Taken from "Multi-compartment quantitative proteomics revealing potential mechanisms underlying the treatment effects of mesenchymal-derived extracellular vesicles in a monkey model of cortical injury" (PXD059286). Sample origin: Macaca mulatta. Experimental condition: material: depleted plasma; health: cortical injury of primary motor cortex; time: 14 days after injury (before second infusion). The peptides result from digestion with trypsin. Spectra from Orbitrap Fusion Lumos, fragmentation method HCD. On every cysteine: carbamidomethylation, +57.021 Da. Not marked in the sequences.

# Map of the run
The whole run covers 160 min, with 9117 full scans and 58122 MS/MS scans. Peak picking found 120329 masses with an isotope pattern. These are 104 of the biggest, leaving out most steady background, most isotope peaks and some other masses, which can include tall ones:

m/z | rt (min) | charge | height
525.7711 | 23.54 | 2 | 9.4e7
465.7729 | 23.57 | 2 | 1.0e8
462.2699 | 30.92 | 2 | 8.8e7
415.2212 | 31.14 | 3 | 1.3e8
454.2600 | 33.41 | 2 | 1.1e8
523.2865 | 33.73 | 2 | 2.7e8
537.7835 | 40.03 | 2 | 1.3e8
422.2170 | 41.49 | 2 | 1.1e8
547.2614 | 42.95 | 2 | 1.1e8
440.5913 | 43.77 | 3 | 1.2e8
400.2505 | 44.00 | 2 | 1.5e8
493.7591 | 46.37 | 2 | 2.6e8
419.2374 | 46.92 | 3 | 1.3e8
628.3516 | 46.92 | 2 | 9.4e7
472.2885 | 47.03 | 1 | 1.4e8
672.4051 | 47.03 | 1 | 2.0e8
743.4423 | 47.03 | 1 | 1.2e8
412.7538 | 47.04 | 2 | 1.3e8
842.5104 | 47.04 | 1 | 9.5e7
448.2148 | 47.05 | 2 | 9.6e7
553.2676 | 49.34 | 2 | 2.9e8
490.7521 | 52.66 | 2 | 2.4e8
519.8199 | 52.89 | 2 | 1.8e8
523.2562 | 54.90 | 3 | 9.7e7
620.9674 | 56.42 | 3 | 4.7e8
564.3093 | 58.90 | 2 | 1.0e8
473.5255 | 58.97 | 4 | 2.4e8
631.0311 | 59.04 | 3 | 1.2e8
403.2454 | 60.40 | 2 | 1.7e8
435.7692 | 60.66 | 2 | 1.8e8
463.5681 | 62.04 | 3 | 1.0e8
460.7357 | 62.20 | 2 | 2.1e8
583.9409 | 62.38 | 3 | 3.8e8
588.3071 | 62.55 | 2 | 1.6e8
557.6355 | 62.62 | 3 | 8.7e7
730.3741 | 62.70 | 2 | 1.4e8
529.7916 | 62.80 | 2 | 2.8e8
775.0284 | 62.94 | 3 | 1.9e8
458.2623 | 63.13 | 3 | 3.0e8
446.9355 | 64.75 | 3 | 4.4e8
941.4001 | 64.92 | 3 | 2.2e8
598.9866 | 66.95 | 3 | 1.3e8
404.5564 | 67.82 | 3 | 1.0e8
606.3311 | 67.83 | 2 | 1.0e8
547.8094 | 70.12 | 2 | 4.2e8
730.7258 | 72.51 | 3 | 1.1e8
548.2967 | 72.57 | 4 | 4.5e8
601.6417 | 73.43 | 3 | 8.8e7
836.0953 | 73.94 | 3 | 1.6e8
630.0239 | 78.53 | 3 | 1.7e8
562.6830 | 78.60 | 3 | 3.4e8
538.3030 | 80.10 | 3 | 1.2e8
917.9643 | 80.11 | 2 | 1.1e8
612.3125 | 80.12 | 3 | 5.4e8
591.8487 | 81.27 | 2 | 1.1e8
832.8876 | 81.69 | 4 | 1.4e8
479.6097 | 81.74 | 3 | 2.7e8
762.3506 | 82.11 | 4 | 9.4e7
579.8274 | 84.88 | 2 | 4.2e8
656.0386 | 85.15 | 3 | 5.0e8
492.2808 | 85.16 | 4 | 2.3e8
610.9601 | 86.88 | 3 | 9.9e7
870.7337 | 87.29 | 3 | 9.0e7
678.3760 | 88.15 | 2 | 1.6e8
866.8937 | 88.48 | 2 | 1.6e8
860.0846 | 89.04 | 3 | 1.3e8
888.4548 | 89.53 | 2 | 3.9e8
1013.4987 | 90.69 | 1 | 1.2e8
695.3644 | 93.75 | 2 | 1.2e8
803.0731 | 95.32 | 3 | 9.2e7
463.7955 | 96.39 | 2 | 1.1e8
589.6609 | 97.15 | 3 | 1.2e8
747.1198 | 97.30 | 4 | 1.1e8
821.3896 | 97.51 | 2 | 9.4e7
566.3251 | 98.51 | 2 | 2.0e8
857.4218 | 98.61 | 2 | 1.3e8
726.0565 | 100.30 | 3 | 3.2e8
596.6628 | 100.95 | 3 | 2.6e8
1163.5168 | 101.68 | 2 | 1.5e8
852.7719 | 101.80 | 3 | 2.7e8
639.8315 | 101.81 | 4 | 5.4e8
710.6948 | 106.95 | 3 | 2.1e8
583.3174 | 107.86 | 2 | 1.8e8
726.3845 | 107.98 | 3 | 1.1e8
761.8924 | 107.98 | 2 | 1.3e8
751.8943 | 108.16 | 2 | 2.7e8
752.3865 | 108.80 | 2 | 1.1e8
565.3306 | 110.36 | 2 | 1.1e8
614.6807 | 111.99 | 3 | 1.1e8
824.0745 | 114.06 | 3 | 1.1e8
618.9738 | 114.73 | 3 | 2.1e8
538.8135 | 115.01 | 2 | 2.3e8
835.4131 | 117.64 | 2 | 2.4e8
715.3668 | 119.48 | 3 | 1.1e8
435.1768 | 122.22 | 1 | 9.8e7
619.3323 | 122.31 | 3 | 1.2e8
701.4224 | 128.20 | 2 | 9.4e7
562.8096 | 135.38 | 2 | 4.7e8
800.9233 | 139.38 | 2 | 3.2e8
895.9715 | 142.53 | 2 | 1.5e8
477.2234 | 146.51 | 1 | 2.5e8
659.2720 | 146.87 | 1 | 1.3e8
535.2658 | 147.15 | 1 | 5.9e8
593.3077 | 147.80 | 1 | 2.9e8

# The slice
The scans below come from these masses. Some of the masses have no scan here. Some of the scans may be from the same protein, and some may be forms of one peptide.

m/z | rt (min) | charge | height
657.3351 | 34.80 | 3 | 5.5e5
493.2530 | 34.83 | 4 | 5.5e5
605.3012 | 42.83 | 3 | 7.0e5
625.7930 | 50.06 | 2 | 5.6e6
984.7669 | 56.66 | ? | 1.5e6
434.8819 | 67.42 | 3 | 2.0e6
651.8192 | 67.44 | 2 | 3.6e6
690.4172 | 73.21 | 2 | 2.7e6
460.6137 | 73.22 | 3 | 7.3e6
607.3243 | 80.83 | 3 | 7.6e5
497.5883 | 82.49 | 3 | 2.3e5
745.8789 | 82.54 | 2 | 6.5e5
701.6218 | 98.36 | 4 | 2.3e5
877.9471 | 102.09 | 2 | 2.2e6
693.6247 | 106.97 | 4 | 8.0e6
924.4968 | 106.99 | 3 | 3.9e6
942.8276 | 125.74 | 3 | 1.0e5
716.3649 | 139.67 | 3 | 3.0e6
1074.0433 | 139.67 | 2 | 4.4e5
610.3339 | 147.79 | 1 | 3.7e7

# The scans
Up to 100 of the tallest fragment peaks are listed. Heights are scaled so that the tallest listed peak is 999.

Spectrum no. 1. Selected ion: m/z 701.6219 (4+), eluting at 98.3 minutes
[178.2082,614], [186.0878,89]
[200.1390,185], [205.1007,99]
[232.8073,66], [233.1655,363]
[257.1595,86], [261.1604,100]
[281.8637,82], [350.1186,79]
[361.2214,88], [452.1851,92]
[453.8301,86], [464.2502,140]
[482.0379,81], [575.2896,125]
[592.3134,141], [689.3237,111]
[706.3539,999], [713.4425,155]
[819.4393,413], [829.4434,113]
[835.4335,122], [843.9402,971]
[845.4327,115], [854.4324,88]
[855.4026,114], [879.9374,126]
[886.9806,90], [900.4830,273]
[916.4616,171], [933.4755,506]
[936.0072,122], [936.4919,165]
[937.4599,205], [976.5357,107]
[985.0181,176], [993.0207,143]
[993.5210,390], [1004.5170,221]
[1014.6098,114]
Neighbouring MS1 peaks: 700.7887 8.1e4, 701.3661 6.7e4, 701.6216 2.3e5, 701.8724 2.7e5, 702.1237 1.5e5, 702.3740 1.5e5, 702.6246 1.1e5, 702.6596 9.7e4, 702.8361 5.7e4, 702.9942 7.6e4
Best match: LFGAKPVSLTGKQEDDLANINQW(diox)VK - tentative
From: Alpha-2-antiplasmin (EGK_07989, G7NHS7), if the peptide is right
What each peak is: 706.3539 (y5); 843.9402 (b16++); 933.4755 (y7); 819.4393 (y6); 233.1655 (a2); 900.4830 (b17++); 1004.5170 (y8); 937.4599 (y16-NH3++); 200.1390 (int(AK)); 916.4616 (y7-NH3); 713.4425 (b7); 993.0207 (b19++); 592.3134 (y4); 464.2502 (y3); 575.2896 (y4-NH3); 936.0072 (b18++); 835.4335 (b16-NH3++); 1014.6098 (b10); 829.4434 (y22+++); 689.3237 (y5-NH3); 261.1604 (b2); 186.0878 (int(AN)); 257.1595 (int(KQ))

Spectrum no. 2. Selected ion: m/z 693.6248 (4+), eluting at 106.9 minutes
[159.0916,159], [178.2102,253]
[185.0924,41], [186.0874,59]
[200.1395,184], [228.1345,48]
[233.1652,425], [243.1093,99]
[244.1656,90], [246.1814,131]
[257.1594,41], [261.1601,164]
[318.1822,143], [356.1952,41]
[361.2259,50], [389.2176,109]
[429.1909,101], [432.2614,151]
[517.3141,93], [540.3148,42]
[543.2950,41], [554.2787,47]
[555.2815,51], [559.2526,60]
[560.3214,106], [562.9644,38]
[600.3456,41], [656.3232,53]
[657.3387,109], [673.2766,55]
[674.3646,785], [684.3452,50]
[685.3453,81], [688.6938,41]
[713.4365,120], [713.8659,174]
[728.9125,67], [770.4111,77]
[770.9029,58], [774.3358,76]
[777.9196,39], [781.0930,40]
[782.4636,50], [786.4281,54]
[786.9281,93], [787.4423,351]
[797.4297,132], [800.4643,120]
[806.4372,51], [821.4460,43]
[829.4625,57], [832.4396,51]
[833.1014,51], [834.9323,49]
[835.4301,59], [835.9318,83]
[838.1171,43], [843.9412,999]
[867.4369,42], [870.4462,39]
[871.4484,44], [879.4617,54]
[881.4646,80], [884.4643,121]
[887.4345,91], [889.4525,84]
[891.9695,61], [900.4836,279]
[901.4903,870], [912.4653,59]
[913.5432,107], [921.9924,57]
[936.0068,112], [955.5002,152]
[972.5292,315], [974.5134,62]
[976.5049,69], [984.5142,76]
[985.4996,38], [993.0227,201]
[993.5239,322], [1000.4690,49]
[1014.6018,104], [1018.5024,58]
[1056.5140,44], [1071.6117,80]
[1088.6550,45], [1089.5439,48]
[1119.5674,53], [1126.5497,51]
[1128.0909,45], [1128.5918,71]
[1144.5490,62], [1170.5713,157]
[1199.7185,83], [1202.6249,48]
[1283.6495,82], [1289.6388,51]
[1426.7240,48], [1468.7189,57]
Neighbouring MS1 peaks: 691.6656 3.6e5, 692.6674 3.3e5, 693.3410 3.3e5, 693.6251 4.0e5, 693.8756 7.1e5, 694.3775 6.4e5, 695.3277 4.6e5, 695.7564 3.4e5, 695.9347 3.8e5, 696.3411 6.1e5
Best match: LFGAKPVSLTGKQEDDLANINQWVK - confident
From: Alpha-2-antiplasmin (EGK_07989, G7NHS7)
What each peak is: 843.9412 (b16++); 901.4903 (y7); 674.3646 (y5); 233.1652 (a2); 787.4423 (y6); 993.5239 (b19++ 13C); 972.5292 (y8); 900.4836 (b17++); 993.0227 (b19++); 200.1395 (int(AK)); 261.1601 (b2); 159.0916 (immonium W); 955.5002 (y8-NH3); 432.2614 (y3); 318.1822 (b3); 246.1814 (y2); 884.4643 (y7-NH3); 713.4365 (b7); 800.4643 (b8); 936.0068 (b18++); 657.3387 (y5-NH3); 389.2176 (b4); 560.3214 (y4); 1014.6018 (b10); 429.1909 (int(NQW)); 243.1093 (int(NQ)); 786.9281 (b15++ 13C); 517.3141 (b5); 1199.7185 (b12); 835.9318 (b16-NH3++ 13C); 984.5142 (b19-NH3++); 1128.5918 (y20++ 13C); 728.9125 (b14++); 891.9695 (b17-NH3++); 835.4301 (b16-NH3++); 186.0874 (int(AN)); 786.4281 (b15++); 1119.5674 (y20-NH3++); 782.4636 (b8-H2O); 361.2259 (a4); 834.9323 (b16-H2O++); 228.1345 (int(NI)); 1128.0909 (y20++); 543.2950 (y4-NH3); 356.1952 (int(INQ)); 257.1594 (int(KQ)); 870.4462 (y15-H2O++); 777.9196 (b15-NH3++); 562.9644 (b16+++)

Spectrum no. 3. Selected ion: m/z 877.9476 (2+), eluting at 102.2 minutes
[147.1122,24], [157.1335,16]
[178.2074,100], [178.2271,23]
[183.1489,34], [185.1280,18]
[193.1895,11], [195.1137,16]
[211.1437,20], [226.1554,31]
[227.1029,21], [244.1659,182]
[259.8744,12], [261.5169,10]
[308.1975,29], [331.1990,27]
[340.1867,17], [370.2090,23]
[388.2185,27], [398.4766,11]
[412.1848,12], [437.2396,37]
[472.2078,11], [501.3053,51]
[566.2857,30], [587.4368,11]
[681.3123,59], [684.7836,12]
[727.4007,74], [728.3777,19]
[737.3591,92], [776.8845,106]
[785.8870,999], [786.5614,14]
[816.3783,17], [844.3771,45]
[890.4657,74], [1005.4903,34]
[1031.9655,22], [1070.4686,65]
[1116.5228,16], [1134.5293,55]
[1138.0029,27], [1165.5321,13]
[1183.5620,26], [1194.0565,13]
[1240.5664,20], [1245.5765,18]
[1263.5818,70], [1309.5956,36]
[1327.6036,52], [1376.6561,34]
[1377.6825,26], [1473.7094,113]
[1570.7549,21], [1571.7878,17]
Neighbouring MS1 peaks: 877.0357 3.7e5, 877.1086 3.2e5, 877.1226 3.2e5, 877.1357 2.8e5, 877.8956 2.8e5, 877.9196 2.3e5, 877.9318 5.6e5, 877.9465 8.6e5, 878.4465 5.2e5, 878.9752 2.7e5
Best match: LAPPLEEDYPELGSPK - confident
From: Alpha-2-antiplasmin (EGK_07989, G7NHS7)
What each peak is: 785.8870 (y14++); 244.1659 (y2); 1473.7094 (y13); 776.8845 (y14-H2O++); 737.3591 (y13++); 727.4007 (y7); 890.4657 (y8); 1263.5818 (y11); 681.3123 (int(PPLEED)); 1134.5293 (y10); 501.3053 (y5); 437.2396 (int(PPLE)); 183.1489 (int(PL-CO)); 1005.4903 (y9); 1376.6561 (y12); 226.1554 (y2-H2O); 566.2857 (int(PPLEE)); 308.1975 (int(PPL)); 388.2185 (y4); 331.1990 (y3); 147.1122 (y1); 370.2090 (y4-H2O); 227.1029 (int(PE)); 1570.7549 (y14); 211.1437 (int(PL)); 185.1280 (b2); 1245.5765 (y11-H2O); 340.1867 (int(PLE)); 1116.5228 (y10-H2O); 157.1335 (a2); 195.1137 (int(PP))

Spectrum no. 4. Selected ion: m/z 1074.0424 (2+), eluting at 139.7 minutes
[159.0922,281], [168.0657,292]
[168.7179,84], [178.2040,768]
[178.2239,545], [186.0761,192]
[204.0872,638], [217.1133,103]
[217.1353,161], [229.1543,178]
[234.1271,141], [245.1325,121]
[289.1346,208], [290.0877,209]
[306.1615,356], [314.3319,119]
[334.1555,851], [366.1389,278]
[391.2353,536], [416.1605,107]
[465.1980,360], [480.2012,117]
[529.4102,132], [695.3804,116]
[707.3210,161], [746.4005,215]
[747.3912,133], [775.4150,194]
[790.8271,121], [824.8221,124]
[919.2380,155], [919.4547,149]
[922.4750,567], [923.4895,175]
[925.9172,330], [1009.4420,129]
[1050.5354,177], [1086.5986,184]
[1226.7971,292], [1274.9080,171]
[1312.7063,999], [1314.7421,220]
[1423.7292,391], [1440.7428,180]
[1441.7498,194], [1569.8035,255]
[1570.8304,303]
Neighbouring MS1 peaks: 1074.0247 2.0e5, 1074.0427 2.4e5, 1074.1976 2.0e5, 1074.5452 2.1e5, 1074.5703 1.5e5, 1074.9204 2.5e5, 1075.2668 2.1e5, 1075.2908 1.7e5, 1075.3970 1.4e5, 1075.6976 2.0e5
Best match: WFMLEQPEIQVAHFPFK - confident
From: Alpha-2-antiplasmin (EGK_07989, G7NHS7)
What each peak is: 1312.7063 (y11); 334.1555 (b2); 391.2353 (y3); 1423.7292 (y12-NH3); 465.1980 (b3); 306.1615 (a2); 159.0922 (immonium W); 1569.8035 (y13); 746.4005 (y6); 1441.7498 (y12 13C); 1086.5986 (y9); 1440.7428 (y12); 707.3210 (b5)

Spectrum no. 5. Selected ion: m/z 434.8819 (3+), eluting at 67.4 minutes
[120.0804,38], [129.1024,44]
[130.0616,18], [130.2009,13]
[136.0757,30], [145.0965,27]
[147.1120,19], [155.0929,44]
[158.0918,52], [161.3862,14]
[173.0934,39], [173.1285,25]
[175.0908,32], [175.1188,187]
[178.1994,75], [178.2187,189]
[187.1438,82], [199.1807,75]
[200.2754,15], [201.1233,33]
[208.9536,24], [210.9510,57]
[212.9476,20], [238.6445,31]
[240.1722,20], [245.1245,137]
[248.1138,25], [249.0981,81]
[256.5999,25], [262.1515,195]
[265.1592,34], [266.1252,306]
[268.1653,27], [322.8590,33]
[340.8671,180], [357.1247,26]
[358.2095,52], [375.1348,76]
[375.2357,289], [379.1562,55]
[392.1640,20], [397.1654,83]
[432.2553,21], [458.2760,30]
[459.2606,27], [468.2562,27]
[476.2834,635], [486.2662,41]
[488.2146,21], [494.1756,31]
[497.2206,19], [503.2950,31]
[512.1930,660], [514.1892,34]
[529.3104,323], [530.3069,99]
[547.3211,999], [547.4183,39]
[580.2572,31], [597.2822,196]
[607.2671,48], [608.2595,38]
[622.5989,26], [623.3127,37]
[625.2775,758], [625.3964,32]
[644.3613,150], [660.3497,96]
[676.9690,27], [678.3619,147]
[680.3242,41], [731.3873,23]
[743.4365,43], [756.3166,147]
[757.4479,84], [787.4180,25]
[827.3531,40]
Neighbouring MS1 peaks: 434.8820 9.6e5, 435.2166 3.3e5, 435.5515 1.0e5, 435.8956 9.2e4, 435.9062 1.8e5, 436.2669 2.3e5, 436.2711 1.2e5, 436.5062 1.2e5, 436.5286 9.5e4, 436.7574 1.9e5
Best match: HQMDLMATLSR - confident
From: Alpha-2-antiplasmin (EGK_07989, G7NHS7)
What each peak is: 547.3211 (y5); 625.2775 (b5); 512.1930 (b4); 476.2834 (y4); 529.3104 (y5-H2O); 266.1252 (b2); 375.2357 (y3); 597.2822 (a5); 262.1515 (y2); 175.1188 (y1); 756.3166 (b6); 678.3619 (y6); 245.1245 (y2-NH3); 660.3497 (y6-H2O); 397.1654 (b3); 249.0981 (b2-NH3); 375.1348 (int(QMD)); 379.1562 (b3-H2O); 158.0918 (y1-NH3); 358.2095 (y3-NH3); 607.2671 (b5-H2O); 827.3531 (b7); 173.0934 (int(AT)); 265.1592 (y5-H2O++); 201.1233 (int(LS)); 238.6445 (y4++); 458.2760 (y4-H2O); 145.0965 (int(AT-CO)); 459.2606 (y4-NH3); 248.1138 (b2-H2O); 256.5999 (b4++); 173.1285 (int(LS-CO)); 488.2146 (int(QMDL))

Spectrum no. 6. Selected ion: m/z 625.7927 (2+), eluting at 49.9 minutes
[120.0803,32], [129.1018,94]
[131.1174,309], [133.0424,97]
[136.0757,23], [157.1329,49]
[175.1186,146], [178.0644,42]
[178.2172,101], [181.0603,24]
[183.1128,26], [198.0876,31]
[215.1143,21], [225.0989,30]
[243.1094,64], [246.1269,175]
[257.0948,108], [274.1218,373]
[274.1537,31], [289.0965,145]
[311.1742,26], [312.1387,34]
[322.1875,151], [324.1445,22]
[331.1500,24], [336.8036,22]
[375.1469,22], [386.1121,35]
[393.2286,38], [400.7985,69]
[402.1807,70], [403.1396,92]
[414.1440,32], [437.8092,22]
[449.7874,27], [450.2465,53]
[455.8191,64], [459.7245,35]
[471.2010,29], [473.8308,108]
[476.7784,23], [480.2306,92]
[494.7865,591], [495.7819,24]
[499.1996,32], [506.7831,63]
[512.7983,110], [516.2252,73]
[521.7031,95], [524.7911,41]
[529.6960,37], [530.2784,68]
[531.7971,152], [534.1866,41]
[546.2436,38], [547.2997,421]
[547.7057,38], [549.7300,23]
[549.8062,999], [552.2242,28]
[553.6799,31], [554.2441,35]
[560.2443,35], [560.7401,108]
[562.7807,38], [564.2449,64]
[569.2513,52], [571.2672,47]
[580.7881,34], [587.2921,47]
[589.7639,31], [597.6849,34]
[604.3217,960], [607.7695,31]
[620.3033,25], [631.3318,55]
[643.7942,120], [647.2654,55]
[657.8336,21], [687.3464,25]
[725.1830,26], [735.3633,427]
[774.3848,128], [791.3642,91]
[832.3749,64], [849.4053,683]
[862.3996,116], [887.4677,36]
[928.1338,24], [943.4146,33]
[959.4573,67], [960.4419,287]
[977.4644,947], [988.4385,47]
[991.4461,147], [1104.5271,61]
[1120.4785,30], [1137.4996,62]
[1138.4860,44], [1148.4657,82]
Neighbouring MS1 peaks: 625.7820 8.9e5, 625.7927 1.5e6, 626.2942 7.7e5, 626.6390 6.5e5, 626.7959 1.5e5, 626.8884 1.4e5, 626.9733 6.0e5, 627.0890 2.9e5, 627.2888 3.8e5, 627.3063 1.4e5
Best match: LCQNMGPGAFR - confident
From: Alpha-2-antiplasmin (EGK_07989, G7NHS7)
What each peak is: 604.3217 (y6); 977.4644 (y9); 849.4053 (y8); 735.3633 (y7); 547.2997 (y5); 274.1218 (b2); 960.4419 (y9-NH3); 246.1269 (a2); 322.1875 (y2); 175.1186 (y1); 289.0965 (int(CQ)); 560.7401 (y10-NH3++); 133.0424 (immonium C(cam)); 403.1396 (int(CQN)); 516.2252 (b4); 402.1807 (b3); 530.2784 (y5-NH3); 832.3749 (y8-NH3); 243.1094 (int(QN)); 1137.4996 (y10); 647.2654 (b5); 450.2465 (y4); 569.2513 (y10++); 587.2921 (y6-NH3); 393.2286 (y3); 120.0803 (immonium F); 499.1996 (b4-NH3); 274.1537 (y5++); 1120.4785 (y10-NH3); 215.1143 (int(QN-CO))

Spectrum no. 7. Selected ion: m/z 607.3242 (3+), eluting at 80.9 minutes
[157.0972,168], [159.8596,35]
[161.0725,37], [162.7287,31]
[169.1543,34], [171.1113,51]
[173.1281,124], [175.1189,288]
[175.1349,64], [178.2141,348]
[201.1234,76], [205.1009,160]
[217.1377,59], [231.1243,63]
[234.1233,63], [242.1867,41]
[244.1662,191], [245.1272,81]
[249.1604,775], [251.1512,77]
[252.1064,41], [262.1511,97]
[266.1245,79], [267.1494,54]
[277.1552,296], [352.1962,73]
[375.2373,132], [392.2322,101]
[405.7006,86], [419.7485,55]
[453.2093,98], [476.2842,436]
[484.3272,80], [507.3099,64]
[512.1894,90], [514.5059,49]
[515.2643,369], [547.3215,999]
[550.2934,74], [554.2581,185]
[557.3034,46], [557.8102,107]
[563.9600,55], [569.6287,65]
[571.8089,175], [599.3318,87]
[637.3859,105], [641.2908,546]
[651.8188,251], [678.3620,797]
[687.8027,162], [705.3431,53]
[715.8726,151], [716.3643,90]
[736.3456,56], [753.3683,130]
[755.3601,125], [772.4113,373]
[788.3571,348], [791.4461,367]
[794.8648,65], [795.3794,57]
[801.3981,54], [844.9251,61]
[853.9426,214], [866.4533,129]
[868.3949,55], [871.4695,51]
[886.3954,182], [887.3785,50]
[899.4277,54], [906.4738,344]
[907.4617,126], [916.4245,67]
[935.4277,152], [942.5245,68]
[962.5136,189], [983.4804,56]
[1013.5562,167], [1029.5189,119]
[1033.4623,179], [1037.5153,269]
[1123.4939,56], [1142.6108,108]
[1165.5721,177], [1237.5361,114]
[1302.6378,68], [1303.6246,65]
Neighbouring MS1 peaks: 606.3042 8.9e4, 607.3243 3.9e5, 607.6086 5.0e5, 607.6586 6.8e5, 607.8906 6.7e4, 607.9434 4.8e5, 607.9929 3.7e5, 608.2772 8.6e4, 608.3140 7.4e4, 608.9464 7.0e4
Against scan 5, the neutral mass is about 517.33 Da heavier. The peaks in common include scan 5's y1, y2, y3, y4, y5 and y6. Shifted by that mass, divided by the ion's charge: that scan's b4 to 1029.5189 (b8 here), b4++ to 515.2643 (b8++ here), b5 to 1142.6108 (b9 here).
Best match: LYLKHQMDLMATLSR - confident
From: Alpha-2-antiplasmin (EGK_07989, G7NHS7)
What each peak is: 547.3215 (y5); 678.3620 (y6); 249.1604 (a2); 476.2842 (y4); 772.4113 (y13++); 515.2643 (b8++); 791.4461 (y7); 906.4738 (y8); 277.1552 (b2); 175.1189 (y1); 1037.5153 (y9); 651.8188 (y11++); 853.9426 (y14++); 1165.5721 (y10); 571.8089 (b9++); 715.8726 (y12++); 375.2373 (y3); 173.1281 (int(LS-CO)); 1029.5189 (b8); 1142.6108 (b9); 637.3859 (b5-H2O); 392.2322 (b6++); 262.1511 (y2); 245.1272 (y2-NH3); 266.1245 (int(HQ)); 201.1234 (int(LS)); 1302.6378 (y11); 569.6287 (y14+++); 242.1867 (int(LK))

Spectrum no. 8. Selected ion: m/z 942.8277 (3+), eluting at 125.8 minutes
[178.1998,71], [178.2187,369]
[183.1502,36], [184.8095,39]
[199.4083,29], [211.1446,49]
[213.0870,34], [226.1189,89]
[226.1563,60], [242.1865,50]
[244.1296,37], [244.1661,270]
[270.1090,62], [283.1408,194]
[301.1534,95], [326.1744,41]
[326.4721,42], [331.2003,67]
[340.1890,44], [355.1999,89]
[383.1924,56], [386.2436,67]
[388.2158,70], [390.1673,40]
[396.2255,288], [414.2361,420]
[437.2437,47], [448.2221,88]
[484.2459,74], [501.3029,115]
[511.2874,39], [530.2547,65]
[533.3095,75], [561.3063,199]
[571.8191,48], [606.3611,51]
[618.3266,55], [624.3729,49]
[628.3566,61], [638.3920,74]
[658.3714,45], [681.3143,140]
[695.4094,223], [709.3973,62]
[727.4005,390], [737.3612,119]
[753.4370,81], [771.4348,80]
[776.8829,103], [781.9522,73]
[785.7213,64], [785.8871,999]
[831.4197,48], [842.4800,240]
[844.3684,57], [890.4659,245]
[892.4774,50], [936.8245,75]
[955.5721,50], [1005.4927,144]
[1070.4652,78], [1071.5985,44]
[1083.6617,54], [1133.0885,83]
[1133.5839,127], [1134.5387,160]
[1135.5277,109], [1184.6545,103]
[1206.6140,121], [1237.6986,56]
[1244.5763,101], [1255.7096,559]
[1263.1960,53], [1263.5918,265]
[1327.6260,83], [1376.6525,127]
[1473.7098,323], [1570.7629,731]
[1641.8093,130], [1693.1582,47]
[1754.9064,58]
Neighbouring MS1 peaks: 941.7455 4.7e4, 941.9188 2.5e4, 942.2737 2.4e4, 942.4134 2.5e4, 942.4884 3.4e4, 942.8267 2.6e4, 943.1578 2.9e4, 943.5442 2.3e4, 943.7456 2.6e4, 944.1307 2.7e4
Best match: GDKLFGPDLKLAPPLEEDYPELGSPK with an M+1 precursor - confident
From: Alpha-2-antiplasmin (EGK_07989, G7NHS7)
What each peak is: 785.8871 (y14++); 1570.7629 (y14); 1255.7096 (b12); 414.2361 (b4); 727.4005 (y7); 1473.7098 (y13); 396.2255 (b4-H2O); 244.1661 (y2); 1263.5918 (y11); 890.4659 (y8); 561.3063 (b5); 283.1408 (b3-H2O); 1134.5387 (y10); 1005.4927 (y9); 681.3143 (int(PPLEED)); 1641.8093 (y15); 1376.6525 (y12); 1133.5839 (y21++ 13C); 1206.6140 (y22++); 737.3612 (y13++); 501.3029 (y5); 1184.6545 (b11); 776.8829 (y14-H2O++); 301.1534 (b3); 355.1999 (y7-H2O++); 1133.0885 (y21++); 533.3095 (a5); 936.8245 (precursor-NH3+++); 638.3920 (int(PDLKLA)); 781.9522 (b15++); 388.2158 (y4); 331.2003 (y3); 386.2436 (a4); 709.3973 (y7-H2O); 270.1090 (int(GPD)); 628.3566 (b12++); 226.1563 (y2-H2O); 1754.9064 (y16); 383.1924 (int(GPDL)); 1237.6986 (b12-H2O); 618.3266 (b6); 242.1865 (int(KL)); 211.1446 (int(PL)); 437.2437 (int(PPLE)); 1071.5985 (b10); 340.1890 (int(PLE)); 326.1744 (int(PDL)); 390.1673 (int(YPE)); 244.1296 (int(DK)); 183.1502 (int(PL-CO)); 213.0870 (int(PD))

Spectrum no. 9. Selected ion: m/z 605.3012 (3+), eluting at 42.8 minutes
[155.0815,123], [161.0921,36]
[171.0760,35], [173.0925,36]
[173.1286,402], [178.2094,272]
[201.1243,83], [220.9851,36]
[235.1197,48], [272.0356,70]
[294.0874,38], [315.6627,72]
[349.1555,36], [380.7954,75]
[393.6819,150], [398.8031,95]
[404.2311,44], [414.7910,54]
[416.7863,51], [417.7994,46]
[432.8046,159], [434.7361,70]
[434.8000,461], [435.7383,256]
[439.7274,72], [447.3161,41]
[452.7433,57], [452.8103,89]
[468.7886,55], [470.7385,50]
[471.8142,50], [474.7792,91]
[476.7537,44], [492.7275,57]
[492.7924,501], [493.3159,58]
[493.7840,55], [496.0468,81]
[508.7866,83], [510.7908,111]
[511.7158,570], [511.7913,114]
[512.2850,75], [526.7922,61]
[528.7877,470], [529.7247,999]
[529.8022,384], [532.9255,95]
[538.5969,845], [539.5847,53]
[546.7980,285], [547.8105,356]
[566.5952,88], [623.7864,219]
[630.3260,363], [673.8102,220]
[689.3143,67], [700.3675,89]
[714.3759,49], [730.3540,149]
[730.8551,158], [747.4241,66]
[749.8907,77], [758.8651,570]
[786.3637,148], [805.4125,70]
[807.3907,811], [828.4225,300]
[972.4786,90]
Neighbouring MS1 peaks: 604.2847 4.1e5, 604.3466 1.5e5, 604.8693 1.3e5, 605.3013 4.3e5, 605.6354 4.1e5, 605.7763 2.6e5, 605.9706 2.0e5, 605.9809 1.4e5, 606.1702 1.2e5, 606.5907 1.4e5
Best match: SLPGICSRDPTPEQTR - fairly confident
From: Alpha-2-antiplasmin (EGK_07989, G7NHS7)
What each peak is: 538.5969 (y14+++); 807.3907 (y14++); 758.8651 (y13++); 173.1286 (a2); 630.3260 (y5); 828.4225 (y7); 673.8102 (y11++); 730.8551 (y12++ 13C); 730.3540 (y12++); 201.1243 (b2); 315.6627 (y5++); 404.2311 (y3)

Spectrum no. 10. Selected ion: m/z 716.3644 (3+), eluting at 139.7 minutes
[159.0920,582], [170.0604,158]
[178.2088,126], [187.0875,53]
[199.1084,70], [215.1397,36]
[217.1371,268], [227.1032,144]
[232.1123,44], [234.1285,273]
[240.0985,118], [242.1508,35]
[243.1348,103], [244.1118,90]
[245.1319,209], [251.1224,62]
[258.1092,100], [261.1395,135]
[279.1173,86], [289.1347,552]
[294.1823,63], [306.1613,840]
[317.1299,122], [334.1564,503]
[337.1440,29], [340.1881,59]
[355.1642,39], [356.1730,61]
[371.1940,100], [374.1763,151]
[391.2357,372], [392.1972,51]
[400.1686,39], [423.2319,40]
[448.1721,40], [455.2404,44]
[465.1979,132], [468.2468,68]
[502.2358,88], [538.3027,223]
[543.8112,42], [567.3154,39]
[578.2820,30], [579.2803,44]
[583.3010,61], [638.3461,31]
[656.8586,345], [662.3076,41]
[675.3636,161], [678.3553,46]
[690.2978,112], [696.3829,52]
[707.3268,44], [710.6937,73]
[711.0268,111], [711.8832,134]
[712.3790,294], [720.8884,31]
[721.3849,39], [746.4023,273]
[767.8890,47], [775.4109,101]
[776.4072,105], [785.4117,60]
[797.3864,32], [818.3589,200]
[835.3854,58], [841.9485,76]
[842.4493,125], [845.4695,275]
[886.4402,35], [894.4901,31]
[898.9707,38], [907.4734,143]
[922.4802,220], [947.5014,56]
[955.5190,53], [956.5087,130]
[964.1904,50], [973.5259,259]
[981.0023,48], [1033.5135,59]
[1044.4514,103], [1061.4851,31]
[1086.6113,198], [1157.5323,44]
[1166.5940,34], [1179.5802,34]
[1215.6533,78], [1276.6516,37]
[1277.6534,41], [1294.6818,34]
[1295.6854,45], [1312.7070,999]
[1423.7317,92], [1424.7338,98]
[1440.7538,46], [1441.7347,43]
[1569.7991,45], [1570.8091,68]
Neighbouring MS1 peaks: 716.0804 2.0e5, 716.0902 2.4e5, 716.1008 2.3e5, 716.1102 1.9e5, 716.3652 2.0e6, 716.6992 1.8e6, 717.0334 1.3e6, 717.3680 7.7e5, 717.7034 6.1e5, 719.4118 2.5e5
The same neutral mass as scan 4, in a different charge state and at about the same time. Recurring here: that scan's b3, b5, y3, y6, y9, y11, y12 and y13.
Best match: WFMLEQPEIQVAHFPFK - confident
From: Alpha-2-antiplasmin (EGK_07989, G7NHS7)
What each peak is: 1312.7070 (y11); 306.1613 (a2); 159.0920 (immonium W); 334.1564 (b2); 391.2357 (y3); 656.8586 (y11++); 712.3790 (y12-NH3++); 845.4695 (y7); 746.4023 (y6); 217.1371 (int(ML-CO)); 973.5259 (y8); 538.3027 (y4); 245.1319 (int(ML)); 818.3589 (b6-NH3); 1086.6113 (y9); 675.3636 (y5); 374.1763 (int(MLE)); 227.1032 (int(PE)); 907.4734 (y15++); 261.1395 (y4-NH3++); 711.8832 (y12-H2O++); 465.1979 (b3); 956.5087 (y8-NH3); 842.4493 (y14++ 13C); 240.0985 (int(EQ-H2O)); 711.0268 (precursor-NH3+++ 13C); 776.4072 (y13-H2O++); 243.1348 (int(LE)); 1044.4514 (b8-NH3); 258.1092 (int(EQ)); 371.1940 (int(LEQ)); 1424.7338 (y12-NH3 13C); 1423.7317 (y12-NH3); 502.2358 (int(MLEQ)); 279.1173 (int(FM)); 1215.6533 (y10); 841.9485 (y14++); 710.6937 (precursor-NH3+++); 199.1084 (int(PE-CO)); 468.2468 (int(LEQP)); 1570.8091 (y13 13C); 294.1823 (y2); 251.1224 (int(FM-CO)); 356.1730 (int(AHF)); 785.4117 (y13++); 340.1881 (int(PEI)); 835.3854 (b6); 392.1972 (int(FPF)); 981.0023 (y16++); 1440.7538 (y12); 1295.6854 (y11-NH3); 1569.7991 (y13); 1157.5323 (b9-NH3); 455.2404 (int(VAHF)); 707.3268 (b5); 543.8112 (y9++); 567.3154 (int(PEIQV)); 355.1642 (int(EQP)); 721.3849 (y12++ 13C); 898.9707 (y15-NH3++); 215.1397 (int(LE-CO)); 242.1508 (int(IQ)); 720.8884 (y12++); 1061.4851 (b8); 578.2820 (b4)

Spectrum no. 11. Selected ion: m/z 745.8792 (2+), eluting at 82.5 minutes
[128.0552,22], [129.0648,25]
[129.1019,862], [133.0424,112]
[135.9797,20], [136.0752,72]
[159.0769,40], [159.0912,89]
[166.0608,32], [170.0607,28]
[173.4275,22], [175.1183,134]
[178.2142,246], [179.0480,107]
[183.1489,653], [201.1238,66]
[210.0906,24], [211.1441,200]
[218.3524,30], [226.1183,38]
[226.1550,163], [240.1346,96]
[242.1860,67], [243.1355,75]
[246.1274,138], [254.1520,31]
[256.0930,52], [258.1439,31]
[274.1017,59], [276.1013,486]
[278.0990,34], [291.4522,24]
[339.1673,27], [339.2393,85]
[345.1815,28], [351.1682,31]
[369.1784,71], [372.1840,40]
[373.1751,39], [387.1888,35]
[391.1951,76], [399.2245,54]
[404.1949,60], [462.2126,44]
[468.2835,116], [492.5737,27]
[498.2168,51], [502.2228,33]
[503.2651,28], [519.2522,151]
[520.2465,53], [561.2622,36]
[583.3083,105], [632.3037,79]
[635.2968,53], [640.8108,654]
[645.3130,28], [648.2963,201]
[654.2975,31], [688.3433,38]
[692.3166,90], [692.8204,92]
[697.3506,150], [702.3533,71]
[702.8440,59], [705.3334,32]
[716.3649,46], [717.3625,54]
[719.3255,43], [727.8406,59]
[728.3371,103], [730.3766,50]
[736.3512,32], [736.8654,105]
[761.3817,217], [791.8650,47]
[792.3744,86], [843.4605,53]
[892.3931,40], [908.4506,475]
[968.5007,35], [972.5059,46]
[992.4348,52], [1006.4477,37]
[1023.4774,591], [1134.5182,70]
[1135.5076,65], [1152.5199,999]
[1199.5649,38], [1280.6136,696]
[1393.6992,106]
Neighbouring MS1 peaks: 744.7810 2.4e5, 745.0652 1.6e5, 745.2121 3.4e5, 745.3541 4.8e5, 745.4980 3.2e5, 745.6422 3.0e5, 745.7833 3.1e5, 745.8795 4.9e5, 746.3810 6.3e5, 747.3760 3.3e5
Best match: PIKEDFLEQSER - confident
From: Alpha-2-antiplasmin (EGK_07989, G7NHS7)
What each peak is: 1152.5199 (y9); 1280.6136 (y10); 640.8108 (y10++); 183.1489 (a2); 1023.4774 (y8); 908.4506 (y7); 761.3817 (y6); 648.2963 (y5); 211.1441 (b2); 519.2522 (y4); 697.3506 (y11++); 175.1183 (y1); 468.2835 (b4); 1393.6992 (y11); 736.8654 (precursor-H2O++); 583.3083 (b5); 240.1346 (int(KE-H2O)); 339.2393 (b3); 632.3037 (y10-NH3++); 391.1951 (y3); 243.1355 (int(LE)); 1134.5182 (y9-H2O); 242.1860 (int(IK)); 843.4605 (b7); 730.3766 (b6); 972.5059 (b8); 372.1840 (y6-H2O++); 373.1751 (int(KED)); 688.3433 (y11-H2O++); 1006.4477 (y8-NH3); 502.2228 (y4-NH3); 258.1439 (int(KE))

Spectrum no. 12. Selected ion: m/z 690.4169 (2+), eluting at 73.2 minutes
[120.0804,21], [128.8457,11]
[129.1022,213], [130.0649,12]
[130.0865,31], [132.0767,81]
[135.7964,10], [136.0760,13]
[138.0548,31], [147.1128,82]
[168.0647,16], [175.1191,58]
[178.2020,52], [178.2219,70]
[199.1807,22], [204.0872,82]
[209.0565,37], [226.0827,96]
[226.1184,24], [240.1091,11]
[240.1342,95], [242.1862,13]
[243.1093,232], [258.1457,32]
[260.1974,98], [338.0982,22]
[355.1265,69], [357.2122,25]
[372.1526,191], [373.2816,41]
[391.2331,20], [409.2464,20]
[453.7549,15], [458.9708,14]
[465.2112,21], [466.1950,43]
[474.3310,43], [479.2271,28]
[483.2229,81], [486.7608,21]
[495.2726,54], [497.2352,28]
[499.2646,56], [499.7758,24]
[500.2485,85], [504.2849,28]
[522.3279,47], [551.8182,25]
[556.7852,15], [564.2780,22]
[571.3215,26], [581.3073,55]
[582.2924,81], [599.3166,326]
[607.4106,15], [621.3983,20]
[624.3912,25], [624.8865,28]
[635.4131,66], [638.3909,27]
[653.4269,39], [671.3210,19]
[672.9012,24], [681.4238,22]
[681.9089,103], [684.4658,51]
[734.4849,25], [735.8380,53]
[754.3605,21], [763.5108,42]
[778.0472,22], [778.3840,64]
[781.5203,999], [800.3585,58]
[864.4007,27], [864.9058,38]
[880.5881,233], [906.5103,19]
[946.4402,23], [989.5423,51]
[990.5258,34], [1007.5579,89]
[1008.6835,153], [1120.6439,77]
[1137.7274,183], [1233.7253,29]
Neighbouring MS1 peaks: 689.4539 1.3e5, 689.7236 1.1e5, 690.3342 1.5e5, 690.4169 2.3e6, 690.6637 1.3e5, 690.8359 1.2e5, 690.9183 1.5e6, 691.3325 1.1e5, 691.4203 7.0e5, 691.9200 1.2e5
Best match: NQEKVPPLTLLK - confident
From: Alpha-2-antiplasmin (EGK_07989, G7NHS7)
What each peak is: 781.5203 (y7); 599.3166 (b5); 880.5881 (y8); 243.1093 (b2); 129.1022 (y1-H2O); 372.1526 (b3); 1137.7274 (y10); 1008.6835 (y9); 681.9089 (precursor-NH3++); 260.1974 (y2); 226.0827 (b2-NH3); 240.1342 (int(EK-H2O)); 1007.5579 (b9); 500.2485 (b4); 147.1128 (y1); 582.2924 (b5-NH3); 483.2229 (b4-NH3); 1120.6439 (b10); 355.1265 (b3-NH3); 635.4131 (int(PPLTLL)); 581.3073 (b5-H2O); 495.2726 (b9-H2O++); 684.4658 (y6); 989.5423 (b9-H2O); 522.3279 (int(PPLTL)); 474.3310 (y4); 763.5108 (y7-H2O); 373.2816 (y3); 990.5258 (b9-NH3); 258.1457 (int(EK)); 130.0865 (y1-NH3); 1233.7253 (b11); 624.8865 (y11-NH3++); 504.2849 (b9++); 571.3215 (a5); 551.8182 (b10-H2O++); 624.3912 (y11-H2O++); 357.2122 (int(EKV)); 409.2464 (int(PPLT)); 906.5103 (b8); 453.7549 (b8++); 242.1862 (y2-H2O)

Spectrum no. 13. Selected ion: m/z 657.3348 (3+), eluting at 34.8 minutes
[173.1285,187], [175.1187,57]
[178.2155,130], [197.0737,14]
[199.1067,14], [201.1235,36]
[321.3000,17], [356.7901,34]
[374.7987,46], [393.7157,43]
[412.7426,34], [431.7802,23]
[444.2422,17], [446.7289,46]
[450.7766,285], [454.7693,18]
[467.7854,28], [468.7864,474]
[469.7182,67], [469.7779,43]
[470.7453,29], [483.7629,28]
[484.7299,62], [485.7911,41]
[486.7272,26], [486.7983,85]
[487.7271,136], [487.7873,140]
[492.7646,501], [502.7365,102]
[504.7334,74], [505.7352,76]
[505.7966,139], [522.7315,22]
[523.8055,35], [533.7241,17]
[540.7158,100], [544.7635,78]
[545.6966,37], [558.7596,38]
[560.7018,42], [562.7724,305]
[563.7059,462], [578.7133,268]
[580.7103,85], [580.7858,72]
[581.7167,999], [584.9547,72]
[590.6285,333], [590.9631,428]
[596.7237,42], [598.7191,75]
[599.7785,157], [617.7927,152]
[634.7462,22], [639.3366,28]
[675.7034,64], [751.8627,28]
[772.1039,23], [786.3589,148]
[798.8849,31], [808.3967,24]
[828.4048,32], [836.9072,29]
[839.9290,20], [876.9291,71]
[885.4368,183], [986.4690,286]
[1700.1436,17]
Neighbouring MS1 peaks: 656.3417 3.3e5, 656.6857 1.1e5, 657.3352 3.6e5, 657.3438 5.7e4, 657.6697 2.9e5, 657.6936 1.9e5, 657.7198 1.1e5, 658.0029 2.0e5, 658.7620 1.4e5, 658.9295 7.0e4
Relative to scan 9, this peptide measures about 156.10 Da heavier. Recurring here: scan 9's b2. Shifted by that mass, divided by the ion's charge: scan 9's y5++ to 393.7157 (y6++ here), y11++ to 751.8627 (y12++ here), y12++ to 808.3967 (y13++ here), y13++ to 836.9072 (y14++ here), y14++ to 885.4368 (y15++ here).
Best match: SLPGICSRDPTPEQTRR - confident
From: Alpha-2-antiplasmin (EGK_07989, G7NHS7)
What each peak is: 492.7646 (y8++); 590.9631 (y15+++ 13C); 590.6285 (y15+++); 986.4690 (b9); 173.1285 (a2); 885.4368 (y15++); 876.9291 (y15-NH3++); 484.7299 (b9-H2O++); 175.1187 (y1); 393.7157 (y6++); 201.1235 (b2); 828.4048 (y14-NH3++); 836.9072 (y14++); 483.7629 (y8-H2O++); 751.8627 (y12++); 808.3967 (y13++); 444.2422 (y7++)

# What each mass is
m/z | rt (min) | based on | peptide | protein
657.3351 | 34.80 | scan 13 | SLPGICSRDPTPEQTRR | Alpha-2-antiplasmin (G7NHS7)
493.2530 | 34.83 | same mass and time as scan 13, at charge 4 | SLPGICSRDPTPEQTRR | Alpha-2-antiplasmin (G7NHS7)
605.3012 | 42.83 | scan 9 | SLPGICSRDPTPEQTR | Alpha-2-antiplasmin (G7NHS7)
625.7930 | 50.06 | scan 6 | LCQNMGPGAFR | Alpha-2-antiplasmin (G7NHS7)
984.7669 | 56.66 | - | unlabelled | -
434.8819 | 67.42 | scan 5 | HQMDLMATLSR | Alpha-2-antiplasmin (G7NHS7)
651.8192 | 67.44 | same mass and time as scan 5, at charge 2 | HQMDLMATLSR | Alpha-2-antiplasmin (G7NHS7)
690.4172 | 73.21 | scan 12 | NQEKVPPLTLLK | Alpha-2-antiplasmin (G7NHS7)
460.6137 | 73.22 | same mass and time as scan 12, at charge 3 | NQEKVPPLTLLK | Alpha-2-antiplasmin (G7NHS7)
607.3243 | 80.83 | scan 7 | LYLKHQMDLMATLSR | Alpha-2-antiplasmin (G7NHS7)
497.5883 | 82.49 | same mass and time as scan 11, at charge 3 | PIKEDFLEQSER | Alpha-2-antiplasmin (G7NHS7)
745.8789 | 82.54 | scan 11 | PIKEDFLEQSER | Alpha-2-antiplasmin (G7NHS7)
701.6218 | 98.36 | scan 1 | LFGAKPVSLTGKQEDDLANINQW(diox)VK (only a guess) | Alpha-2-antiplasmin (G7NHS7), if the peptide is right
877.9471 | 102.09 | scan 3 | LAPPLEEDYPELGSPK | Alpha-2-antiplasmin (G7NHS7)
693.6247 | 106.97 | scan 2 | LFGAKPVSLTGKQEDDLANINQWVK | Alpha-2-antiplasmin (G7NHS7)
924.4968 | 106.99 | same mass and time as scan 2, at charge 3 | LFGAKPVSLTGKQEDDLANINQWVK | Alpha-2-antiplasmin (G7NHS7)
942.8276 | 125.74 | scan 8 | GDKLFGPDLKLAPPLEEDYPELGSPK with an M+1 precursor | Alpha-2-antiplasmin (G7NHS7)
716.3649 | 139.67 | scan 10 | WFMLEQPEIQVAHFPFK | Alpha-2-antiplasmin (G7NHS7)
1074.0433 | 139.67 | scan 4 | WFMLEQPEIQVAHFPFK | Alpha-2-antiplasmin (G7NHS7)
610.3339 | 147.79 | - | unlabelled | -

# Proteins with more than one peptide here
- Scans 2, 3, 4, 5, 6, 7, 8, 9, 10, 11, 12 and 13: 11 peptides of Alpha-2-antiplasmin (EGK_07989, G7NHS7). These scans cover residues 40-51, 65-81, 151-161, 173-209, 277-293, 339-353 and 466-491 of its 491 residues. Scan 1 may belong here too.